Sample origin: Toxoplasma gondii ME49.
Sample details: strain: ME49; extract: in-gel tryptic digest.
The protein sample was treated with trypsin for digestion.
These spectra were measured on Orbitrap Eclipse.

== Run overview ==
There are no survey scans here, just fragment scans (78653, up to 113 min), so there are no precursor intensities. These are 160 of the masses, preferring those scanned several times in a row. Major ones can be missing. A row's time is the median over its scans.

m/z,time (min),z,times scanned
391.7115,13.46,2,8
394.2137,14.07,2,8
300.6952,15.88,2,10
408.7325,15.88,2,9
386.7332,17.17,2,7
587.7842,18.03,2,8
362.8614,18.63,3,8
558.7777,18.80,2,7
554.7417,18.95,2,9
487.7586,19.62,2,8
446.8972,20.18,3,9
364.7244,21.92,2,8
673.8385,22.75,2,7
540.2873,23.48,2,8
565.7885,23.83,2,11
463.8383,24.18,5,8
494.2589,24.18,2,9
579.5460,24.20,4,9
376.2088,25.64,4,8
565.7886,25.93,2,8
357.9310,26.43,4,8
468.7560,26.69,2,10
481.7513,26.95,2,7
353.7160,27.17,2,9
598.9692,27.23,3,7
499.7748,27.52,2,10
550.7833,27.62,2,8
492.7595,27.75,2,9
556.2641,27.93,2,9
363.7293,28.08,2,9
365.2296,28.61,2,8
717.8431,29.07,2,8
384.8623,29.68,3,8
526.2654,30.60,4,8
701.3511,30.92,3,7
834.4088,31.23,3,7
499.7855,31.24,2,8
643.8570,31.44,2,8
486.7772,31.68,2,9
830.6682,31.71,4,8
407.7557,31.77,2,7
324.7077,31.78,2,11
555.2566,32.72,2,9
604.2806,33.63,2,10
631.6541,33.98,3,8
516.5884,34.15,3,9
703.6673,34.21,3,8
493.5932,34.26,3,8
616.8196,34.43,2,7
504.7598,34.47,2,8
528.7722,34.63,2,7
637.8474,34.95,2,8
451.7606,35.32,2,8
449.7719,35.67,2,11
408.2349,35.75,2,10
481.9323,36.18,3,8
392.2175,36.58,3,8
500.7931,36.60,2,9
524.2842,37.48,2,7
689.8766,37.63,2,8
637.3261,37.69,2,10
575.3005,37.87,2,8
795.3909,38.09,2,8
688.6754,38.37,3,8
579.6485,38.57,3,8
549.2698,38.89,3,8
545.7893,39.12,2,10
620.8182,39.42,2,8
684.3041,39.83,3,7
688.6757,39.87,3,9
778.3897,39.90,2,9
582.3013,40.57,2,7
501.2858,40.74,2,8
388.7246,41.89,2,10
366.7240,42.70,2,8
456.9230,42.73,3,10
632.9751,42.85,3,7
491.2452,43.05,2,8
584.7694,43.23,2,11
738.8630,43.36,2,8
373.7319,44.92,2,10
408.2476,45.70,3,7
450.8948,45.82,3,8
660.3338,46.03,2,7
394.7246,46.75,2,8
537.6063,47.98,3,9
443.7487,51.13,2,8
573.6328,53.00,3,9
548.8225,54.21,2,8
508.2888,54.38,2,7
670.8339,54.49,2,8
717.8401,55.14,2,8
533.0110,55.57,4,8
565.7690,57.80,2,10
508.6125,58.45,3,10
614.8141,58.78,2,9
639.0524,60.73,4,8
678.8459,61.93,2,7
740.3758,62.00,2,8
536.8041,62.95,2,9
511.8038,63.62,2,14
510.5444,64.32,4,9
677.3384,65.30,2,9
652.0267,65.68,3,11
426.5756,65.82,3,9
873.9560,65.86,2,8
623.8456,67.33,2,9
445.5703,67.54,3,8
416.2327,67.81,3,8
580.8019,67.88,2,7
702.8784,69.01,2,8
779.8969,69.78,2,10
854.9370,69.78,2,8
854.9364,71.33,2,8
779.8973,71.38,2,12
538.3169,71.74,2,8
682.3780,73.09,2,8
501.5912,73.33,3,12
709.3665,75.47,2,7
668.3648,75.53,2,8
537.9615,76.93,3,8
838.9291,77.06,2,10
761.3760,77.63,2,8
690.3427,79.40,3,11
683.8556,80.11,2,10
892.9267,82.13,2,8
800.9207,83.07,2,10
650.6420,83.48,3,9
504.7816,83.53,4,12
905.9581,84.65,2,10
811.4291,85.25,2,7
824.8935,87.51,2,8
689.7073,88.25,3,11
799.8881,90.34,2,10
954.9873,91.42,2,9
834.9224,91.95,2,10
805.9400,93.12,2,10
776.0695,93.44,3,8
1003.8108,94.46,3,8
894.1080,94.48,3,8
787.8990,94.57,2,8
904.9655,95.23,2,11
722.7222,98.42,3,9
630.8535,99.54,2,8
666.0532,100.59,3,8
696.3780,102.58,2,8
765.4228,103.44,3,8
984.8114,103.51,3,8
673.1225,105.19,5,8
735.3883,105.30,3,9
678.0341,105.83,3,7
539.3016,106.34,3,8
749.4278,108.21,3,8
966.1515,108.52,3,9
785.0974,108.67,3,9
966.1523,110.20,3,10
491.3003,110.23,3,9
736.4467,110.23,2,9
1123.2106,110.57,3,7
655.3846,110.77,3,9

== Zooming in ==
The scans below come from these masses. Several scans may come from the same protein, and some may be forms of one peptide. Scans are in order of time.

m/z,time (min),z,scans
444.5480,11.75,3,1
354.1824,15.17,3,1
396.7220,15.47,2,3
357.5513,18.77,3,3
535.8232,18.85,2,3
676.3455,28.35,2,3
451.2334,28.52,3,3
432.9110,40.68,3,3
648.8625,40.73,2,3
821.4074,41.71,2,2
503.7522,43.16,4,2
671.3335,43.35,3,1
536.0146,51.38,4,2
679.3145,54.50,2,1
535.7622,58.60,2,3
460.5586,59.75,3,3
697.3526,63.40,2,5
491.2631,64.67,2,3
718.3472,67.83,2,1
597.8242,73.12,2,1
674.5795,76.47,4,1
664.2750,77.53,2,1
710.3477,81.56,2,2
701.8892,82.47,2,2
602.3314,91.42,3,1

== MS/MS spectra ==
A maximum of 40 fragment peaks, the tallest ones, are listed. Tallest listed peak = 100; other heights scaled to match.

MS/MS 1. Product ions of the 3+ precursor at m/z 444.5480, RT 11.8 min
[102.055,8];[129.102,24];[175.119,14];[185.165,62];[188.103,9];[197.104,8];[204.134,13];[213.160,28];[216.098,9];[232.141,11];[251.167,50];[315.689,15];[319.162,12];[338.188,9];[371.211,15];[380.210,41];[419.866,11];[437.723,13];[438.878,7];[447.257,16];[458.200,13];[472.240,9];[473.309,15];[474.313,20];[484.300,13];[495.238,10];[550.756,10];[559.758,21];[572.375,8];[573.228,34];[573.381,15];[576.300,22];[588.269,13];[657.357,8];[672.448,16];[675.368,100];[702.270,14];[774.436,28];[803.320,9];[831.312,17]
Match: GREDDEELRGR
How sure: almost certain, 99%
Labelled peaks:
E immonium: 102.06
y1: 175.12
b2-NH3: 197.10
y2: 232.14
y4(2+): 251.17
y5(2+): 315.69
y6(2+): 380.21
y7(2+): 437.72
parent-NH3(3+): 438.88
b4: 458.20
y4-NH3: 484.30
y8(2+): 495.24
b9(2+): 550.76
y9(2+): 559.76
b5: 573.23
b6: 702.27
a7: 803.32
b7: 831.31

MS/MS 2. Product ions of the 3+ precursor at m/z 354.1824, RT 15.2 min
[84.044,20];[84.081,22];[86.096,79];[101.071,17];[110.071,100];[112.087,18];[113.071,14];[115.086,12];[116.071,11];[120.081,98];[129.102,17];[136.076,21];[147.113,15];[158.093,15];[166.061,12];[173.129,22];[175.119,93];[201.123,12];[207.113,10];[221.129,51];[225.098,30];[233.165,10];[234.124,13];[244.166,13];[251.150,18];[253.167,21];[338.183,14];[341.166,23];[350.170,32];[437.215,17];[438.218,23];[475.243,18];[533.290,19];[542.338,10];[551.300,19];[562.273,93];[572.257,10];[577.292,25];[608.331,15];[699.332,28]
Match: TFLHSHYR
How sure: almost certain, 99%
Labelled peaks:
L/I immonium: 86.10
H immonium: 110.07
R-NH3 immonium: 112.09
F immonium: 120.08
Y immonium: 136.08
y1-NH3: 158.09
y1: 175.12
a2: 221.13
HS internal: 225.10
LH internal: 251.15
y2: 338.18
y5-H2O(2+): 341.17
y5(2+): 350.17
y3: 475.24
y4: 562.27
y5: 699.33

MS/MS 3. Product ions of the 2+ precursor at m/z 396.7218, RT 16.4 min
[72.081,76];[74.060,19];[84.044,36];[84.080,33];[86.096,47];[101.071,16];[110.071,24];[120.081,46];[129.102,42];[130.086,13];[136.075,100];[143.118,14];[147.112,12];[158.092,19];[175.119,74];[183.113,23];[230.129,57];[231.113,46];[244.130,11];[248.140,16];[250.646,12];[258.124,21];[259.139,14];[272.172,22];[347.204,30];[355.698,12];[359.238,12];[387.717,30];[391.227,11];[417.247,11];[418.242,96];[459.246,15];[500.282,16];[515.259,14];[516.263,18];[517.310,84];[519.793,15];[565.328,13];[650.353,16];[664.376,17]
Match: QFVAATR
How sure: highly likely, 95%
Labelled peaks:
V immonium: 72.08
T immonium: 74.06
Q-NH3 immonium: 84.04
a1: 101.07
F immonium: 120.08
y1-NH3: 158.09
y1: 175.12
AAT internal: 244.13
a2: 248.14
y5-NH3(2+): 250.65
b2-H2O: 258.12
y2-NH3: 259.14
y3: 347.20
parent-H2O(2+): 387.72
y4: 418.24
y5-NH3: 500.28
y5: 517.31
y6: 664.38

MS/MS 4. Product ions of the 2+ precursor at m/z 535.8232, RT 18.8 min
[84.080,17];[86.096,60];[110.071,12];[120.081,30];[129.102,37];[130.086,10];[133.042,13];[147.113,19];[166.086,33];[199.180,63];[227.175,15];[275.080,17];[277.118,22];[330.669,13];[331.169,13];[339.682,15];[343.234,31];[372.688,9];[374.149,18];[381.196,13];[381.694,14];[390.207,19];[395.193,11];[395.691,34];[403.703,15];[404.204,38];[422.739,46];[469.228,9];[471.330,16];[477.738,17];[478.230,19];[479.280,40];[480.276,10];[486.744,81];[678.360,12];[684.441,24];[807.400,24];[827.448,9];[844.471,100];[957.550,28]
Match: ILC[Carbamidomethyl]NVKPVK
How sure: almost certain, 99%
Labelled peaks:
K-NH3 immonium: 84.08
L/I immonium: 86.10
y1-H2O: 129.10
y1-NH3: 130.09
C(cam) immonium: 133.04
y1: 147.11
a2: 199.18
b2: 227.18
C[Carbamidomethyl]N internal: 275.08
y3: 343.23
C[Carbamidomethyl]NV internal: 374.15
y7(2+): 422.74
y4: 471.33
y8(2+): 479.28
y6: 684.44
y7-NH3: 827.45
y7: 844.47
y8: 957.55

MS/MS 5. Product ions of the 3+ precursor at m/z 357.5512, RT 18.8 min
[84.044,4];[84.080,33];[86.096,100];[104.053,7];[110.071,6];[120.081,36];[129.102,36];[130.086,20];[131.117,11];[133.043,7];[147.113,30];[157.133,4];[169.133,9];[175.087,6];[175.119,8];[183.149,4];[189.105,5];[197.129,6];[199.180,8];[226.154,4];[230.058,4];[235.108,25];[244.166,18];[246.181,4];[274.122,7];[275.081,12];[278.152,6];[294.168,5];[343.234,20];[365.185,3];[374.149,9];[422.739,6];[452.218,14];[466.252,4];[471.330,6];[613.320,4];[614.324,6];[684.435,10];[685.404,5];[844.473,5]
The same neutral mass as scan 4, in a different charge state and at about the same time. Recurring here: that scan's y1, y3, y4, y6, y7 and y7(2+).
Match: ILC[Carbamidomethyl]NVKPVK
How sure: almost certain, 99%
Labelled peaks:
K-NH3 immonium: 84.08
L/I immonium: 86.10
y1-H2O: 129.10
y1-NH3: 130.09
C(cam) immonium: 133.04
y1: 147.11
PV-CO internal: 169.13
PV internal: 197.13
a2: 199.18
KP internal: 226.15
y2: 246.18
LC[Carbamidomethyl] internal: 274.12
C[Carbamidomethyl]N internal: 275.08
y3: 343.23
C[Carbamidomethyl]NV internal: 374.15
y7(2+): 422.74
y4: 471.33
y6: 684.44
y7: 844.47

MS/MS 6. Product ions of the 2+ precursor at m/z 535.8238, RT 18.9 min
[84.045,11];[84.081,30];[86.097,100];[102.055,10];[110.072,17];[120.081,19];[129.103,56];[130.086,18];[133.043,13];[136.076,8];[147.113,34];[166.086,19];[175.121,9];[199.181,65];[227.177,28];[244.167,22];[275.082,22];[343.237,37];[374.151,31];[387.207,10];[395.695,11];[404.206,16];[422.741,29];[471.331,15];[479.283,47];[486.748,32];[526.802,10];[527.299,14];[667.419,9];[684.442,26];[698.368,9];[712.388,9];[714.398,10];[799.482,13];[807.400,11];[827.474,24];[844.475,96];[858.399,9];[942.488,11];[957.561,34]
The same precursor as scan 4 and at about the same time. Shared peaks include scan 4's y1, y3, y4, y6, y7, y7(2+), y8 and y8(2+).
Match: ILC[Carbamidomethyl]NVKPVK
How sure: almost certain, 99%
Labelled peaks:
K-NH3 immonium: 84.08
L/I immonium: 86.10
y1-H2O: 129.10
y1-NH3: 130.09
C(cam) immonium: 133.04
y1: 147.11
a2: 199.18
b2: 227.18
C[Carbamidomethyl]N internal: 275.08
y3: 343.24
C[Carbamidomethyl]NV internal: 374.15
b3: 387.21
y7(2+): 422.74
y4: 471.33
y8(2+): 479.28
y6-NH3: 667.42
y6: 684.44
y7: 844.48
y8: 957.56

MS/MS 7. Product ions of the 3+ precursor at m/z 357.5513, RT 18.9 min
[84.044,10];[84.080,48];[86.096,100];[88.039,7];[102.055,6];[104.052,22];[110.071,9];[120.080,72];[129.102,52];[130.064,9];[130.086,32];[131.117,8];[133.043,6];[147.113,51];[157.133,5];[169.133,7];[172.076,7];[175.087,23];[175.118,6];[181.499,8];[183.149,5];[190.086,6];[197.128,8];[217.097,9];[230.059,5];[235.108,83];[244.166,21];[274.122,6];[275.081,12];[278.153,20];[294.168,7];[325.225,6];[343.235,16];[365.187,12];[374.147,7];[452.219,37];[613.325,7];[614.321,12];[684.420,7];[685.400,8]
Match: ILC[Carbamidomethyl]NVKPVK
How sure: highly likely, 90%
Labelled peaks:
K-NH3 immonium: 84.08
L/I immonium: 86.10
y1-H2O: 129.10
y1-NH3: 130.09
C(cam) immonium: 133.04
y1: 147.11
y3-H2O: 325.23
y3: 343.24
C[Carbamidomethyl]NV internal: 374.15

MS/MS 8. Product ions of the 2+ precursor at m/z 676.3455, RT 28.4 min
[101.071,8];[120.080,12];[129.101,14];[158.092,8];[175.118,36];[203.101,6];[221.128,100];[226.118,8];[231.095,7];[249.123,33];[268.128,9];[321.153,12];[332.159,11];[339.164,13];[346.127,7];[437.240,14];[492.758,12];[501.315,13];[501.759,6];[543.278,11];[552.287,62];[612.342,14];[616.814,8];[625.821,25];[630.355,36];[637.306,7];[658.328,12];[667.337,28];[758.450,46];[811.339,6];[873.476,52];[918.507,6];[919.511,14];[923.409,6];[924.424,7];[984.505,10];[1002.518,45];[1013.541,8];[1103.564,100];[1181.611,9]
Match: TFTEDKENLVR
How sure: almost certain, 99%
Labelled peaks:
F immonium: 120.08
y1-NH3: 158.09
y1: 175.12
TE-CO internal: 203.10
a2: 221.13
TE internal: 231.10
b2: 249.12
b3-H2O: 332.16
y7(2+): 437.24
y8-H2O(2+): 492.76
y4: 501.32
y8(2+): 501.76
y9-H2O(2+): 543.28
y9(2+): 552.29
y5-H2O: 612.34
y10-H2O(2+): 616.81
y10(2+): 625.82
y5: 630.36
parent-H2O(2+): 667.34
y6: 758.45
y7: 873.48
y8-H2O: 984.51
y8: 1002.52
y9: 1103.56

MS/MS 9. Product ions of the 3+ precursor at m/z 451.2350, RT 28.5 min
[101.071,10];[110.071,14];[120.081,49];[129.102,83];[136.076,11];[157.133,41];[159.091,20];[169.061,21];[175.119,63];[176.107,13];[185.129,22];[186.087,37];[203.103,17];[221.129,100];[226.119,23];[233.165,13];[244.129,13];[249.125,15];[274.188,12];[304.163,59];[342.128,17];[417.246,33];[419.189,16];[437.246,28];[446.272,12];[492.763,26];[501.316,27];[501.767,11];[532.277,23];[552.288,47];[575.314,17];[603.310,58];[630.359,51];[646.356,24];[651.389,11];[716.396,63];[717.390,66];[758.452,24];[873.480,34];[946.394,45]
The same neutral mass as scan 8, at another charge and at about the same time. Shared peaks include that scan's y1, y4, y5, y6, y7, y7(2+), y8(2+) and y9(2+).
Match: TFTEDKENLVR
How sure: almost certain, 99%
Labelled peaks:
F immonium: 120.08
y1: 175.12
a2: 221.13
b2: 249.13
y2: 274.19
y7(2+): 437.25
y8-H2O(2+): 492.76
y4: 501.32
y8(2+): 501.77
y9(2+): 552.29
y5: 630.36
y6: 758.45
y7: 873.48

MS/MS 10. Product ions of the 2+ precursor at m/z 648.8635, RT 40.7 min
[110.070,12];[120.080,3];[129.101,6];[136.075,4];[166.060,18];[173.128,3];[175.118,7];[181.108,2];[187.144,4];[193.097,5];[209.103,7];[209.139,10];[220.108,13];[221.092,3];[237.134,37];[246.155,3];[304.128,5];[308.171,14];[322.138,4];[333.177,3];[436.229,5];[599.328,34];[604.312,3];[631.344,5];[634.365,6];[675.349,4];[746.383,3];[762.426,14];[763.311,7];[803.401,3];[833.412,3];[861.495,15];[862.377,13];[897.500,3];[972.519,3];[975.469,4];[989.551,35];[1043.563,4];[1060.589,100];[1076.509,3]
Match: VHAQVQQLFAR
How sure: almost certain, 99%
Labelled peaks:
H immonium: 110.07
F immonium: 120.08
y1: 175.12
HA-CO internal: 181.11
HA internal: 209.10
a2: 209.14
b2: 237.13
y2: 246.16
b3: 308.17
b4: 436.23
y10(2+): 599.33
y5: 634.37
y6: 762.43
y7: 861.50
y8-NH3: 972.52
y8: 989.55
y9-NH3: 1043.56
y9: 1060.59

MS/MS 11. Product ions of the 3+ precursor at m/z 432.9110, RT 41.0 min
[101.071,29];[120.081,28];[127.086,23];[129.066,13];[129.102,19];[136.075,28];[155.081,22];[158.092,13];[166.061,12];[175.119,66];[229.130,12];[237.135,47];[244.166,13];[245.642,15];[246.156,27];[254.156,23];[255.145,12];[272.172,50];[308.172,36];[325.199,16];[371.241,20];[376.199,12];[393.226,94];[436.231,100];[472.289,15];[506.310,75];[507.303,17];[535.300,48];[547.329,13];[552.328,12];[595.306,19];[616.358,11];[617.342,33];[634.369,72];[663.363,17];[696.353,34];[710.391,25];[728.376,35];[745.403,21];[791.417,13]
The same neutral mass as scan 10, at another charge and at about the same time. The peaks in common include scan 10's b2, b3, b4, y1, y2 and y5.
Match: VHAQVQQLFAR
How sure: almost certain, 99%
Labelled peaks:
Q immonium: 101.07
F immonium: 120.08
y1-NH3: 158.09
y1: 175.12
y2-NH3: 229.13
b2: 237.14
y2: 246.16
b3: 308.17
y3-NH3: 376.20
y3: 393.23
b4: 436.23
y4: 506.31
a5: 507.30
b5: 535.30
y5-NH3: 617.34
y5: 634.37
b6: 663.36
y6-NH3: 745.40
b7: 791.42

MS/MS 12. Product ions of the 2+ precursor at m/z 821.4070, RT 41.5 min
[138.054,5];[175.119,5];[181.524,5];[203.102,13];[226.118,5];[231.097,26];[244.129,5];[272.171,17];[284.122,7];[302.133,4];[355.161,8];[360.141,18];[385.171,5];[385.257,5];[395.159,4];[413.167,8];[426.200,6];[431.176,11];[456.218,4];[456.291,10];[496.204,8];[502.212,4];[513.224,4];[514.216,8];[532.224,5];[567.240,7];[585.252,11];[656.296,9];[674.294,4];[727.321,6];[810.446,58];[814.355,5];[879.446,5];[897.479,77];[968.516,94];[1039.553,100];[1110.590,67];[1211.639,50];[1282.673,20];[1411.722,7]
Match: TEEATAAASPQEALPR
How sure: almost certain, 99%
Labelled peaks:
y1: 175.12
a2: 203.10
PQ internal: 226.12
b2: 231.10
ATA internal: 244.13
y2: 272.17
EAT-H2O internal: 284.12
EAT internal: 302.13
PQE internal: 355.16
b3: 360.14
y3: 385.26
b4-H2O: 413.17
PQEA internal: 426.20
b4: 431.18
y4: 456.29
b5-H2O: 514.22
b5: 532.22
b6-H2O: 585.25
b7-H2O: 656.30
b7: 674.29
b8-H2O: 727.32
y7: 810.45
b9-H2O: 814.36
y8: 897.48
y9: 968.52
y10: 1039.55
y11: 1110.59
y12: 1211.64
y13: 1282.67
y14: 1411.72

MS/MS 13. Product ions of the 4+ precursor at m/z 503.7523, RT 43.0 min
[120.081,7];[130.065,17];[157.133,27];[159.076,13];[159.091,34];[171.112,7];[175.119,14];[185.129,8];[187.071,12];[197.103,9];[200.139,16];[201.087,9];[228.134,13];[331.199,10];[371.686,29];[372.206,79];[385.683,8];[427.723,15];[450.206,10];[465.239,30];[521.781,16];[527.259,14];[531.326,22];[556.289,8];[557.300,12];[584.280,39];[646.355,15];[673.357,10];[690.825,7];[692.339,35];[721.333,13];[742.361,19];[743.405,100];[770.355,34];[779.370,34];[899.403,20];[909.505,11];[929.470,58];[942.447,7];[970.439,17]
Match: GRPSEGWEAIGEPDEVKR
How sure: almost certain, 99%
Labelled peaks:
AI-CO internal: 157.13
EG-CO internal: 159.08
W immonium: 159.09
IG internal: 171.11
y1: 175.12
AI internal: 185.13
EG internal: 187.07
b2-NH3: 197.10
EA internal: 201.09
y6(2+): 372.21
b7(2+): 385.68
y7-H2O(2+): 427.72
b8(2+): 450.21
y8(2+): 465.24
y9(2+): 521.78
b5: 527.26
y4: 531.33
y10(2+): 557.30
b6: 584.28
y5: 646.36
a7: 742.36
y6: 743.41
b7: 770.36
b8: 899.40
y8: 929.47
a9: 942.45
b9: 970.44

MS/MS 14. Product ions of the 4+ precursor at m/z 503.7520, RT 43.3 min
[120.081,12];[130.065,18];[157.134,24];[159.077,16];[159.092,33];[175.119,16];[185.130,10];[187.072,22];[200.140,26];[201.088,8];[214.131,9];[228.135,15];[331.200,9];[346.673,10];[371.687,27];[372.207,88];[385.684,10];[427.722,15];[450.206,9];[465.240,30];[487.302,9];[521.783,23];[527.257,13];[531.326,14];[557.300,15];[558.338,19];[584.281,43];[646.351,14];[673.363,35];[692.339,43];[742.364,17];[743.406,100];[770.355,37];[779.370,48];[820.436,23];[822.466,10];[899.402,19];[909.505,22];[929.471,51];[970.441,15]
The same precursor as scan 13 and at about the same time. Recurring here: scan 13's y4, y5, y6, y6(2+), y8, y8(2+), y9(2+) and y10(2+).
Match: GRPSEGWEAIGEPDEVKR
How sure: almost certain, 99%
Labelled peaks:
AI-CO internal: 157.13
EG-CO internal: 159.08
W immonium: 159.09
y1: 175.12
AI internal: 185.13
EG internal: 187.07
EA internal: 201.09
b2: 214.13
y6(2+): 372.21
b7(2+): 385.68
y7-H2O(2+): 427.72
b8(2+): 450.21
y8(2+): 465.24
y9(2+): 521.78
b5: 527.26
y4: 531.33
y10(2+): 557.30
b6: 584.28
y5: 646.35
a7: 742.36
y6: 743.41
b7: 770.36
b8: 899.40
y8: 929.47
b9: 970.44

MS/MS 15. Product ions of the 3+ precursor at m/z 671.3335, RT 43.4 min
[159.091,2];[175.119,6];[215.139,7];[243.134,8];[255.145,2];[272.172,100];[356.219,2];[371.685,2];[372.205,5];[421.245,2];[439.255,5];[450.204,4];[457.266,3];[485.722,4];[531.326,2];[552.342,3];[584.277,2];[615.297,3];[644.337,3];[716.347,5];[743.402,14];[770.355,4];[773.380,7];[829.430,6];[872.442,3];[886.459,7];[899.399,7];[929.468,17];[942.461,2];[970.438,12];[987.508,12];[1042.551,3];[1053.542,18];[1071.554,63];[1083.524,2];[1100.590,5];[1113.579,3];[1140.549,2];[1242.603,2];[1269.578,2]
Same neutral mass as scan 14, at another charge and at about the same time. Recurring here: that scan's b8, b8(2+), b9, y1, y4, y6, y6(2+) and y8.
Match: GRPSEGWEAIGEPDEVKR
How sure: almost certain, 99%
Labelled peaks:
W immonium: 159.09
y1: 175.12
y6(2+): 372.21
b8(2+): 450.20
b9(2+): 485.72
y4: 531.33
b6: 584.28
y6: 743.40
b7: 770.36
y7: 872.44
b8: 899.40
y8: 929.47
b9: 970.44
y9: 1042.55
b10: 1083.52
y10: 1113.58
b11: 1140.55
b12: 1269.58
Looks chimeric with: ELLTLEEKDPR, 2+, precursor 671.87. Ions: b2 243.13, y2 272.17, b3 356.22, b4 457.27, y5 644.34, y6 773.38, y7 886.46, y8 987.51, b9 1071.55, y9 1100.59

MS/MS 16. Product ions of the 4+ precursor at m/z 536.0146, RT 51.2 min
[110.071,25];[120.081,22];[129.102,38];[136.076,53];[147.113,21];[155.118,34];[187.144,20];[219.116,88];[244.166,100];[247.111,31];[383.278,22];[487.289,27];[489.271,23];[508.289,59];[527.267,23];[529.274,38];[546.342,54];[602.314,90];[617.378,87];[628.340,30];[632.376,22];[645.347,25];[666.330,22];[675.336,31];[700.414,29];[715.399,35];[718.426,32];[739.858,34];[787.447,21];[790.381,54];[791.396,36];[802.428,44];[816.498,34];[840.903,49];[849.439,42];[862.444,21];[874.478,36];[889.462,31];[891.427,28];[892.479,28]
Match: M[Oxidation]VLTTTEEQDKGFHSVFR
How sure: almost certain, 99%
Labelled peaks:
H immonium: 110.07
F immonium: 120.08
a2: 219.12
b2: 247.11
y8(2+): 489.27
y4: 508.29
y5: 645.35
y11-H2O(2+): 666.33
y11(2+): 675.34
y12(2+): 739.86
y13(2+): 790.38
y14(2+): 840.90
y7: 849.44
y15(2+): 891.43

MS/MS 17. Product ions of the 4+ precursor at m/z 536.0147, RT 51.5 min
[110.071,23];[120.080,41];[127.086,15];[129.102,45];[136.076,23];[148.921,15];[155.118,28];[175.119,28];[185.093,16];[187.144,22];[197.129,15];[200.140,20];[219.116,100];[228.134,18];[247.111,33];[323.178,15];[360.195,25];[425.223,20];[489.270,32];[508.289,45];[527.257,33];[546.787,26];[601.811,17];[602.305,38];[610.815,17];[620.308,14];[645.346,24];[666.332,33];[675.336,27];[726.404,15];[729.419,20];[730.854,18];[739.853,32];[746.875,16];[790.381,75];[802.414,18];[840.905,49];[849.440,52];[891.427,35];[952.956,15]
Same precursor as scan 16 and at about the same time. The peaks in common include that scan's y5, y7, y8(2+), y11(2+), y12(2+), y13(2+), y14(2+) and y15(2+).
Match: M[Oxidation]VLTTTEEQDKGFHSVFR
How sure: almost certain, 99%
Labelled peaks:
H immonium: 110.07
F immonium: 120.08
y1: 175.12
a2: 219.12
b2: 247.11
y5(2+): 323.18
b3: 360.20
y7(2+): 425.22
y8(2+): 489.27
y4: 508.29
y13(3+): 527.26
y9(2+): 546.79
y10-H2O(2+): 601.81
y10-NH3(2+): 602.31
y10(2+): 610.82
y5: 645.35
y11-H2O(2+): 666.33
y11(2+): 675.34
y12-H2O(2+): 730.85
y12(2+): 739.85
y13(2+): 790.38
y14(2+): 840.91
y7: 849.44
y15(2+): 891.43

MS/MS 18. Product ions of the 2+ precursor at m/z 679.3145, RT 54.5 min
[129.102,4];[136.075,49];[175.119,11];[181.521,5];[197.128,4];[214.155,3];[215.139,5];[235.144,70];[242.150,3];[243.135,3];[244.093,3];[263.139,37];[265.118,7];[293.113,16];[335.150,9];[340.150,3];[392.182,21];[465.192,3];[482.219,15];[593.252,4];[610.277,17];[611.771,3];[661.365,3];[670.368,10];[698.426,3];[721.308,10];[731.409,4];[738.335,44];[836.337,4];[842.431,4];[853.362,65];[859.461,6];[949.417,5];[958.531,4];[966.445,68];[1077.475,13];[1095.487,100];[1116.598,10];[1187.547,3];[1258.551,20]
Match: VYELDQQFC[Carbamidomethyl]R
How sure: almost certain, 99%
Labelled peaks:
Y immonium: 136.08
y1: 175.12
EL-CO internal: 215.14
a2: 235.14
EL internal: 243.14
DQ internal: 244.09
b2: 263.14
YE-CO internal: 265.12
YE internal: 293.11
y2: 335.15
b3: 392.18
y3-NH3: 465.19
y3: 482.22
y4-NH3: 593.25
y4: 610.28
y5-NH3: 721.31
y5: 738.34
y6-NH3: 836.34
y6: 853.36
y7-NH3: 949.42
y7: 966.45
y8-H2O: 1077.48
y8: 1095.49
y9: 1258.55

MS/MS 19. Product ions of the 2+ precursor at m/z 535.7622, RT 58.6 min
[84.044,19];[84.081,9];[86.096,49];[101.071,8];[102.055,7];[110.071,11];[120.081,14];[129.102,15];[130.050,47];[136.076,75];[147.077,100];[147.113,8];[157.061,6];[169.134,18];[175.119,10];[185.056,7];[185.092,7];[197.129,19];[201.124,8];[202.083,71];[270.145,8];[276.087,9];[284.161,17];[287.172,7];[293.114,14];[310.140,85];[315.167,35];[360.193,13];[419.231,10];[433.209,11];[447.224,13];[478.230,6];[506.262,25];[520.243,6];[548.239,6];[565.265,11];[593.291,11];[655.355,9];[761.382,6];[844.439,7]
Match: SNLYSPVYQ
How sure: almost certain, 99%
Labelled peaks:
Q-NH3 immonium: 84.04
L/I immonium: 86.10
Q immonium: 101.07
y1-NH3: 130.05
Y immonium: 136.08
y1: 147.08
PV-CO internal: 169.13
b2-NH3: 185.06
SP internal: 185.09
PV internal: 197.13
b2: 202.08
SPV internal: 284.16
a3: 287.17
y2-NH3: 293.11
y2: 310.14
b3: 315.17
PVY internal: 360.19
YSPV internal: 447.22
b4: 478.23
y4: 506.26
b5-NH3: 548.24
b5: 565.27
y5: 593.29
b7: 761.38

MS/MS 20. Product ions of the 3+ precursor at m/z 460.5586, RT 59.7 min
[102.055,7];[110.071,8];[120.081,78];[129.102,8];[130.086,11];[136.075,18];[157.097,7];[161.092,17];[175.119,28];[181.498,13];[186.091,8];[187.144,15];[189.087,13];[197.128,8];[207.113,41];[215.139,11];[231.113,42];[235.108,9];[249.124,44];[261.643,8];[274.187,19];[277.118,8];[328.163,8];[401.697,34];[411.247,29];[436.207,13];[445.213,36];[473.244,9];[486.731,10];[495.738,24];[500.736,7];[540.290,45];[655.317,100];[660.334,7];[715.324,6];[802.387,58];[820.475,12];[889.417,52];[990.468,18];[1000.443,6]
Match: EFLTSFDEHVR
How sure: almost certain, 99%
Labelled peaks:
a1: 102.06
H immonium: 110.07
F immonium: 120.08
TS-CO internal: 161.09
y1: 175.12
LT-CO internal: 187.14
TS internal: 189.09
LT-H2O internal: 197.13
SF-CO internal: 207.11
LT internal: 215.14
SF internal: 235.11
a2: 249.12
y4-H2O(2+): 261.64
y2: 274.19
b2: 277.12
y5(2+): 328.16
y6(2+): 401.70
y3: 411.25
y7-H2O(2+): 436.21
y7(2+): 445.21
b4-H2O: 473.24
y8-H2O(2+): 486.73
y8(2+): 495.74
y4: 540.29
y5: 655.32
y6: 802.39
y7: 889.42
y8: 990.47

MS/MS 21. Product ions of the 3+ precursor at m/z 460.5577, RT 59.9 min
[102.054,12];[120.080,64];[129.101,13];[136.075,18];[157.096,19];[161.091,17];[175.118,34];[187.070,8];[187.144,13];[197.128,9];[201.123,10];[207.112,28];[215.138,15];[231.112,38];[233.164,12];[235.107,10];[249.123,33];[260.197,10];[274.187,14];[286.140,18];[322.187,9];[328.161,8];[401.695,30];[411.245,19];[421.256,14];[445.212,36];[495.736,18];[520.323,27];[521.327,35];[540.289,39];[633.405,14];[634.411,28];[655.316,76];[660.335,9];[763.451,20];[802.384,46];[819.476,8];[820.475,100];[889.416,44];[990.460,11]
Same precursor as scan 20 and at about the same time. Shared peaks include scan 20's y5, y5(2+), y6, y6(2+), y7, y7(2+), y8 and y8(2+).
Match: EFLTSFDEHVR
How sure: almost certain, 99%
Labelled peaks:
a1: 102.05
F immonium: 120.08
y1: 175.12
LT-CO internal: 187.14
LT-H2O internal: 197.13
SF-CO internal: 207.11
LT internal: 215.14
SF internal: 235.11
a2: 249.12
y2: 274.19
y5(2+): 328.16
y6(2+): 401.70
y3: 411.25
y7(2+): 445.21
y8(2+): 495.74
y4: 540.29
y5: 655.32
y6: 802.38
y7: 889.42
y8: 990.46

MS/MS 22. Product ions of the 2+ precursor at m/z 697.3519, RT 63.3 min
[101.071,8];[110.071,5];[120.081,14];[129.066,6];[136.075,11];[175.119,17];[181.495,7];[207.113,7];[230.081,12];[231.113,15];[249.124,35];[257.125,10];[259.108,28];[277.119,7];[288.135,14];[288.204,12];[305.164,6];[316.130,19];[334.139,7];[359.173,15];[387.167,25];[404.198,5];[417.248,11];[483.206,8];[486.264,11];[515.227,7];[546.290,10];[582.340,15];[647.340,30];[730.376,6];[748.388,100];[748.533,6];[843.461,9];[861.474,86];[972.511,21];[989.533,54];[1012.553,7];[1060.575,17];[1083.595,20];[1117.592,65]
Match: EFGAQLTTEELR
How sure: almost certain, 99%
Labelled peaks:
Q immonium: 101.07
F immonium: 120.08
GA internal: 129.07
y1: 175.12
a2: 249.12
GAQ internal: 257.13
b2-H2O: 259.11
b2: 277.12
y2: 288.20
b3-H2O: 316.13
b3: 334.14
b4-H2O: 387.17
FGAQ internal: 404.20
y3: 417.25
y8-H2O(2+): 486.26
b5-H2O: 515.23
y4: 546.29
y5: 647.34
y6-H2O: 730.38
y6: 748.39
y7-H2O: 843.46
y7: 861.47
y8-NH3: 972.51
y8: 989.53
y9: 1060.58
y10: 1117.59

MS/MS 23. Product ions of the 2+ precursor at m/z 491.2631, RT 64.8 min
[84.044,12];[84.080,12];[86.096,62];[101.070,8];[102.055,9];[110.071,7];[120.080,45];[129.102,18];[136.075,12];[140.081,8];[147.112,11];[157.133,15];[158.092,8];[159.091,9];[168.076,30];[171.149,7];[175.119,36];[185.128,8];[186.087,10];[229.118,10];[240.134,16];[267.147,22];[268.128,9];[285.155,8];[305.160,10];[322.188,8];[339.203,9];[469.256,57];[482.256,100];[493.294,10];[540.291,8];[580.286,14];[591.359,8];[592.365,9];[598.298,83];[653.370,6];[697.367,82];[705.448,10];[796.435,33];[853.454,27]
Match: QGVVEFFR
How sure: almost certain, 99%
Labelled peaks:
E-H2O immonium: 84.04
a1: 101.07
E immonium: 102.06
F immonium: 120.08
a2: 158.09
b2-H2O: 168.08
y1: 175.12
b2: 186.09
VE internal: 229.12
b3-H2O: 267.15
b3-NH3: 268.13
b3: 285.16
y2-NH3: 305.16
y2: 322.19
y3: 469.26
parent-H2O(2+): 482.26
y4-H2O: 580.29
y4: 598.30
y5: 697.37
y6: 796.44
y7: 853.45

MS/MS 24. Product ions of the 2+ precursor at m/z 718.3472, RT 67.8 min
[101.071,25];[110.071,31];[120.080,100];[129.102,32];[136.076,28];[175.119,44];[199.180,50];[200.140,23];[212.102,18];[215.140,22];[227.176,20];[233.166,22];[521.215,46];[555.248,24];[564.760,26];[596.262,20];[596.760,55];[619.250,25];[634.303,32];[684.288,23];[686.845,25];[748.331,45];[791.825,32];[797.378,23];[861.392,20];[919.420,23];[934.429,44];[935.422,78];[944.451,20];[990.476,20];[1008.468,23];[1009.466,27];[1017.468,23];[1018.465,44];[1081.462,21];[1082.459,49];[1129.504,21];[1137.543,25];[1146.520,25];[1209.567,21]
Match: LLQM[Oxidation]WNLC[Carbamidomethyl]ADR
How sure: almost certain, 99%
Labelled peaks:
Q immonium: 101.07
y1: 175.12
a2: 199.18
b2: 227.18
y4: 521.22
y9-H2O(2+): 596.26
y5: 634.30
y6: 748.33
y7: 934.43
y8-CH4SO: 1017.47
y8: 1081.46
b9-NH3: 1129.50

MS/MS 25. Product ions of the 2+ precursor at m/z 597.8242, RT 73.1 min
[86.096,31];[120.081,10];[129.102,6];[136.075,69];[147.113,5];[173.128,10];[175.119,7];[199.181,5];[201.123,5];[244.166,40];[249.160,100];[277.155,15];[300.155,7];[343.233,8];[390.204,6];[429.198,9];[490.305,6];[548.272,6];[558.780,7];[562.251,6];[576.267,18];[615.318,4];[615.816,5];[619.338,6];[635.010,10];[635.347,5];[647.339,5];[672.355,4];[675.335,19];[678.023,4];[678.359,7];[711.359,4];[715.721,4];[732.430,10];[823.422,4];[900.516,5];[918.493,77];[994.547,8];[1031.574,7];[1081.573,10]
Match: YIGEIEFVPK
How sure: almost certain, 99%
Labelled peaks:
L/I immonium: 86.10
F immonium: 120.08
y1-H2O: 129.10
Y immonium: 136.08
y1: 147.11
y2: 244.17
a2: 249.16
b2: 277.16
IGE internal: 300.16
y3: 343.23
IEF internal: 390.20
GEIE internal: 429.20
y4: 490.31
y5: 619.34
y6: 732.43
y8: 918.49
y9: 1031.57

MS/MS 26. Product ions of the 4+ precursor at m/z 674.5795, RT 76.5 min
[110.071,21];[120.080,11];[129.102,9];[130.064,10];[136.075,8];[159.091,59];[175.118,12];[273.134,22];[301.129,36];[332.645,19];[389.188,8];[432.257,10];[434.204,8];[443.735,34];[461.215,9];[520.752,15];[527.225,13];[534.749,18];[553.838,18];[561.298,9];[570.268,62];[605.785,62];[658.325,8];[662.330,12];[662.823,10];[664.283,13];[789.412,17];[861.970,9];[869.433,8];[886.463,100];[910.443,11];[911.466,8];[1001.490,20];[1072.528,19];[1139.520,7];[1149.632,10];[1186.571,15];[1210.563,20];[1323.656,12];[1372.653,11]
Match: HYPEHLSGFAAIWNADPDLEKER
How sure: almost certain, 99%
Labelled peaks:
H immonium: 110.07
F immonium: 120.08
Y immonium: 136.08
W immonium: 159.09
y1: 175.12
a2: 273.13
b2: 301.13
b5(2+): 332.65
b6(2+): 389.19
y3: 432.26
y7(2+): 443.74
b8(2+): 461.22
b4: 527.23
b9(2+): 534.75
y4: 561.30
b10(2+): 570.27
b11(2+): 605.79
b12(2+): 662.33
b5: 664.28
y6: 789.41
y7-NH3: 869.43
y7: 886.46
y8: 1001.49
y9: 1072.53
b10: 1139.52
y10: 1186.57
b11: 1210.56
b12: 1323.66
y11: 1372.65

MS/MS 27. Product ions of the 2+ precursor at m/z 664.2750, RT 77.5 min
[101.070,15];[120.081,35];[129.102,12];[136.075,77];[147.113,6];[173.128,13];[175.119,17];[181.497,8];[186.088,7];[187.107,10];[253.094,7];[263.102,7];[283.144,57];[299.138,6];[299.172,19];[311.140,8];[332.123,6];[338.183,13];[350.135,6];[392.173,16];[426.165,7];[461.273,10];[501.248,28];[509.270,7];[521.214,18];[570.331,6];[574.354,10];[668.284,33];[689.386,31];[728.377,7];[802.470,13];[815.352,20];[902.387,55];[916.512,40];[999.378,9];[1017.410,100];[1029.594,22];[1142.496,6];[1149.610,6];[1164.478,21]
Match: YFDSFFEGC[Carbamidomethyl]R
How sure: almost certain, 99%
Labelled peaks:
F immonium: 120.08
Y immonium: 136.08
y1: 175.12
FD internal: 263.10
a2: 283.14
b2: 311.14
FDS-H2O internal: 332.12
FDS internal: 350.14
y3: 392.17
b3: 426.17
y4: 521.21
y5: 668.28
y6: 815.35
y7: 902.39
y8: 1017.41
y9: 1164.48

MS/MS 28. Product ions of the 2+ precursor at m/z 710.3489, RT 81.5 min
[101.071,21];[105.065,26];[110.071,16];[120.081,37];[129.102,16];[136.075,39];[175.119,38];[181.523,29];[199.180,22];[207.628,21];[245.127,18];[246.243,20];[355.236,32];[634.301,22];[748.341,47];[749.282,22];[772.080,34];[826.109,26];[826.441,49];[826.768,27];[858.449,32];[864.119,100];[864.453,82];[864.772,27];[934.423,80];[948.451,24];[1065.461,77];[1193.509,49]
Relative to scan 24, the neutral mass is about 16.00 Da lighter. The peaks in common include scan 24's y1, y5, y6 and y7. Shifted by that mass: scan 24's y8 to 1065.46.
Match: LLQMWNLC[Carbamidomethyl]ADR
How sure: almost certain, 99%
Labelled peaks:
Q immonium: 101.07
y1: 175.12
a2: 199.18
b3: 355.24
y5: 634.30
y6: 748.34
y7: 934.42
y8: 1065.46
y9: 1193.51

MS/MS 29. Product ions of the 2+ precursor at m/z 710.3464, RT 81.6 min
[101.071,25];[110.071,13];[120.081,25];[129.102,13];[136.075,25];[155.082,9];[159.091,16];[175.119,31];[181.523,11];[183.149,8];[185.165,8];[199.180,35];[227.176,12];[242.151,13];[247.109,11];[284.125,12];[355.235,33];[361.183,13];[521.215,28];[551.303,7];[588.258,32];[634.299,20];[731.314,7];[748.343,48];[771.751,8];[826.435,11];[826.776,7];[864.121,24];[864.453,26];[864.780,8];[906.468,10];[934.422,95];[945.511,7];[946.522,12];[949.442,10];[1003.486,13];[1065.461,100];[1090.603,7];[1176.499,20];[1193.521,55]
Same precursor as scan 28 and at about the same time. The peaks in common include scan 28's b3, y1, y5, y6, y7, y8 and y9.
Match: LLQMWNLC[Carbamidomethyl]ADR
How sure: almost certain, 99%
Labelled peaks:
Q immonium: 101.07
W immonium: 159.09
y1: 175.12
a2: 199.18
b2: 227.18
LQ internal: 242.15
b3: 355.24
y3: 361.18
y4: 521.22
y9-H2O(2+): 588.26
y5: 634.30
y6-NH3: 731.31
y6: 748.34
y7: 934.42
y8: 1065.46
y9-NH3: 1176.50
y9: 1193.52

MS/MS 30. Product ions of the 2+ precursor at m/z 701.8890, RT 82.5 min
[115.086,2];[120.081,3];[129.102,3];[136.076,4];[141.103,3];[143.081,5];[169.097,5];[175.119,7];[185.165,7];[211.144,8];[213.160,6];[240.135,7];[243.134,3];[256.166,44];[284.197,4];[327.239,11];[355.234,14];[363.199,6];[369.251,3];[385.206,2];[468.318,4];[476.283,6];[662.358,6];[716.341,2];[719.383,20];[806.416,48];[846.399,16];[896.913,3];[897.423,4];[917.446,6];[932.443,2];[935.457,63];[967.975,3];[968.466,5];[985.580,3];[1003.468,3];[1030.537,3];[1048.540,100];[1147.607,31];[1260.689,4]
Match: AALVLESGWITSR
How sure: almost certain, 99%
Labelled peaks:
a2: 115.09
b2: 143.08
y1: 175.12
LV-CO internal: 185.17
LV internal: 213.16
LE internal: 243.13
b3: 256.17
ALV internal: 284.20
a4: 327.24
b4: 355.23
y3: 363.20
b5: 468.32
y4: 476.28
y5: 662.36
y6: 719.38
y7: 806.42
y8-H2O: 917.45
y8: 935.46
y9-H2O: 1030.54
y9: 1048.54
y10: 1147.61
y11: 1260.69

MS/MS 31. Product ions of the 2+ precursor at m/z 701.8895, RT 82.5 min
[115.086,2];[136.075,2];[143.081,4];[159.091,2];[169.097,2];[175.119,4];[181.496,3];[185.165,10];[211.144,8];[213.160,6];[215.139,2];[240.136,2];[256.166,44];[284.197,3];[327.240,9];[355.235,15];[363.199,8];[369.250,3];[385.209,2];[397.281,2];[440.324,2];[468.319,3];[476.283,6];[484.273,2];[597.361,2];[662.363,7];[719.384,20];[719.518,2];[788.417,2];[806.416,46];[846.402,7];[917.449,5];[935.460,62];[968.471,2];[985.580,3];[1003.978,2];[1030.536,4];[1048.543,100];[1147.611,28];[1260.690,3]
Same precursor as scan 30 and at about the same time. The peaks in common include scan 30's y4, y5, y6, y7, y8, y9, y10 and y11.
Match: AALVLESGWITSR
How sure: almost certain, 99%
Labelled peaks:
a2: 115.09
b2: 143.08
W immonium: 159.09
y1: 175.12
LV-CO internal: 185.17
LV internal: 213.16
IT internal: 215.14
b3: 256.17
ALV internal: 284.20
a4: 327.24
b4: 355.24
y3: 363.20
ALVL internal: 397.28
a5: 440.32
b5: 468.32
y4: 476.28
b6: 597.36
y5: 662.36
y6: 719.38
y7: 806.42
y8-H2O: 917.45
y8: 935.46
y9-H2O: 1030.54
y9: 1048.54
y10: 1147.61
y11: 1260.69

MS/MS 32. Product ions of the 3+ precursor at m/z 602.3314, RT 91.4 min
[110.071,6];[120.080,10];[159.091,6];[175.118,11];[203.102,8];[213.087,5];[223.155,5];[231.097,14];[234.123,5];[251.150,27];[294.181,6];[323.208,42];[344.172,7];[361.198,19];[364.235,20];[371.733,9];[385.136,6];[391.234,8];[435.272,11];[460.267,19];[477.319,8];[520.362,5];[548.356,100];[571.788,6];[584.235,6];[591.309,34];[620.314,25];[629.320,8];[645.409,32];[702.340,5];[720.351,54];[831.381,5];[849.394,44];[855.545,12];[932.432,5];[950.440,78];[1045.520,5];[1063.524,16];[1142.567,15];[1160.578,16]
Match: LHLIAPPLTEEMVWR
How sure: almost certain, 99%
Labelled peaks:
H immonium: 110.07
W immonium: 159.09
y1: 175.12
TE-CO internal: 203.10
TE-H2O internal: 213.09
a2: 223.16
TE internal: 231.10
b2: 251.15
b6(2+): 323.21
y2-NH3: 344.17
y2: 361.20
b3: 364.24
b7(2+): 371.73
HLIA internal: 435.27
y3: 460.27
b4: 477.32
a5: 520.36
b5: 548.36
y9-H2O(2+): 571.79
y4: 591.31
y10-H2O(2+): 620.31
y10(2+): 629.32
b6: 645.41
y5-H2O: 702.34
y5: 720.35
y6-H2O: 831.38
y6: 849.39
b8: 855.55
y7-H2O: 932.43
y7: 950.44
y8-H2O: 1045.52
y8: 1063.52
y9-H2O: 1142.57
y9: 1160.58

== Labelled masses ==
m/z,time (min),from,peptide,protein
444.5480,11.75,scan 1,GREDDEELRGR,SPT6
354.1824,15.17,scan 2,TFLHSHYR,SPT6
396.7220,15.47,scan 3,QFVAATR,SPT6
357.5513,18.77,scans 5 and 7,ILC[Carbamidomethyl]NVKPVK,SPT6
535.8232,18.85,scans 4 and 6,ILC[Carbamidomethyl]NVKPVK,SPT6
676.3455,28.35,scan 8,TFTEDKENLVR,Stripes inner membrane complex protein (A0A125YWC0)
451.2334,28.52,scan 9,TFTEDKENLVR,Stripes inner membrane complex protein (A0A125YWC0)
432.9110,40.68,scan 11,VHAQVQQLFAR,Stripes inner membrane complex protein (A0A125YWC0)
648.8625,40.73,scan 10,VHAQVQQLFAR,Stripes inner membrane complex protein (A0A125YWC0)
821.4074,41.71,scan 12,TEEATAAASPQEALPR,RED family protein (A0A125YLV9)
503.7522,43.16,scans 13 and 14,GRPSEGWEAIGEPDEVKR,SPT6
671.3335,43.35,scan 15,GRPSEGWEAIGEPDEVKR,SPT6
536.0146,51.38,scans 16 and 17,M[Oxidation]VLTTTEEQDKGFHSVFR,RED family protein (A0A125YLV9)
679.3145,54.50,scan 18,VYELDQQFC[Carbamidomethyl]R,SPT6
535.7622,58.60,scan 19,SNLYSPVYQ,Stripes inner membrane complex protein (A0A125YWC0)
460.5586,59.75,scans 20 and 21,EFLTSFDEHVR,SPT6
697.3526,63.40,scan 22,EFGAQLTTEELR,SPT6
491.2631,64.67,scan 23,QGVVEFFR,Stripes inner membrane complex protein (A0A125YWC0)
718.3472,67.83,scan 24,LLQM[Oxidation]WNLC[Carbamidomethyl]ADR,SPT6
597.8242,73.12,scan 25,YIGEIEFVPK,RED family protein (A0A125YLV9)
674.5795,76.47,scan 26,HYPEHLSGFAAIWNADPDLEKER,Stripes inner membrane complex protein (A0A125YWC0)
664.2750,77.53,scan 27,YFDSFFEGC[Carbamidomethyl]R,SPT6
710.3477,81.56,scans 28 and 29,LLQMWNLC[Carbamidomethyl]ADR,SPT6
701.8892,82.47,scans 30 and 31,AALVLESGWITSR,SPT6
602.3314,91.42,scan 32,LHLIAPPLTEEMVWR,SPT6

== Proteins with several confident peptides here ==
- Scans 1, 2, 3, 4, 5, 6, 7, 13, 14, 15, 18, 20, 21, 22, 24, 27, 28, 29, 30, 31 and 32: 12 peptides of Transcription elongation factor SPT6 (SPT6, S8ESH5). These scans cover residues 495-503, 532-542, 555-583, 605-617, 621-632, 635-644, 679-703, 738-748 and 782-796 of its 3276 residues.
- Scans 8, 9, 10, 11, 19, 23 and 26: 5 peptides of Stripes inner membrane complex protein (TGME49_267500, A0A125YWC0). These scans cover residues 26-36, 60-90, 153-163 and 222-230 of its 230 residues.
- Scans 12, 16, 17 and 25: 3 peptides of RED family protein (TGME49_249360, A0A125YLV9). These scans cover residues 362-377, 432-449 and 533-542 of its 586 residues.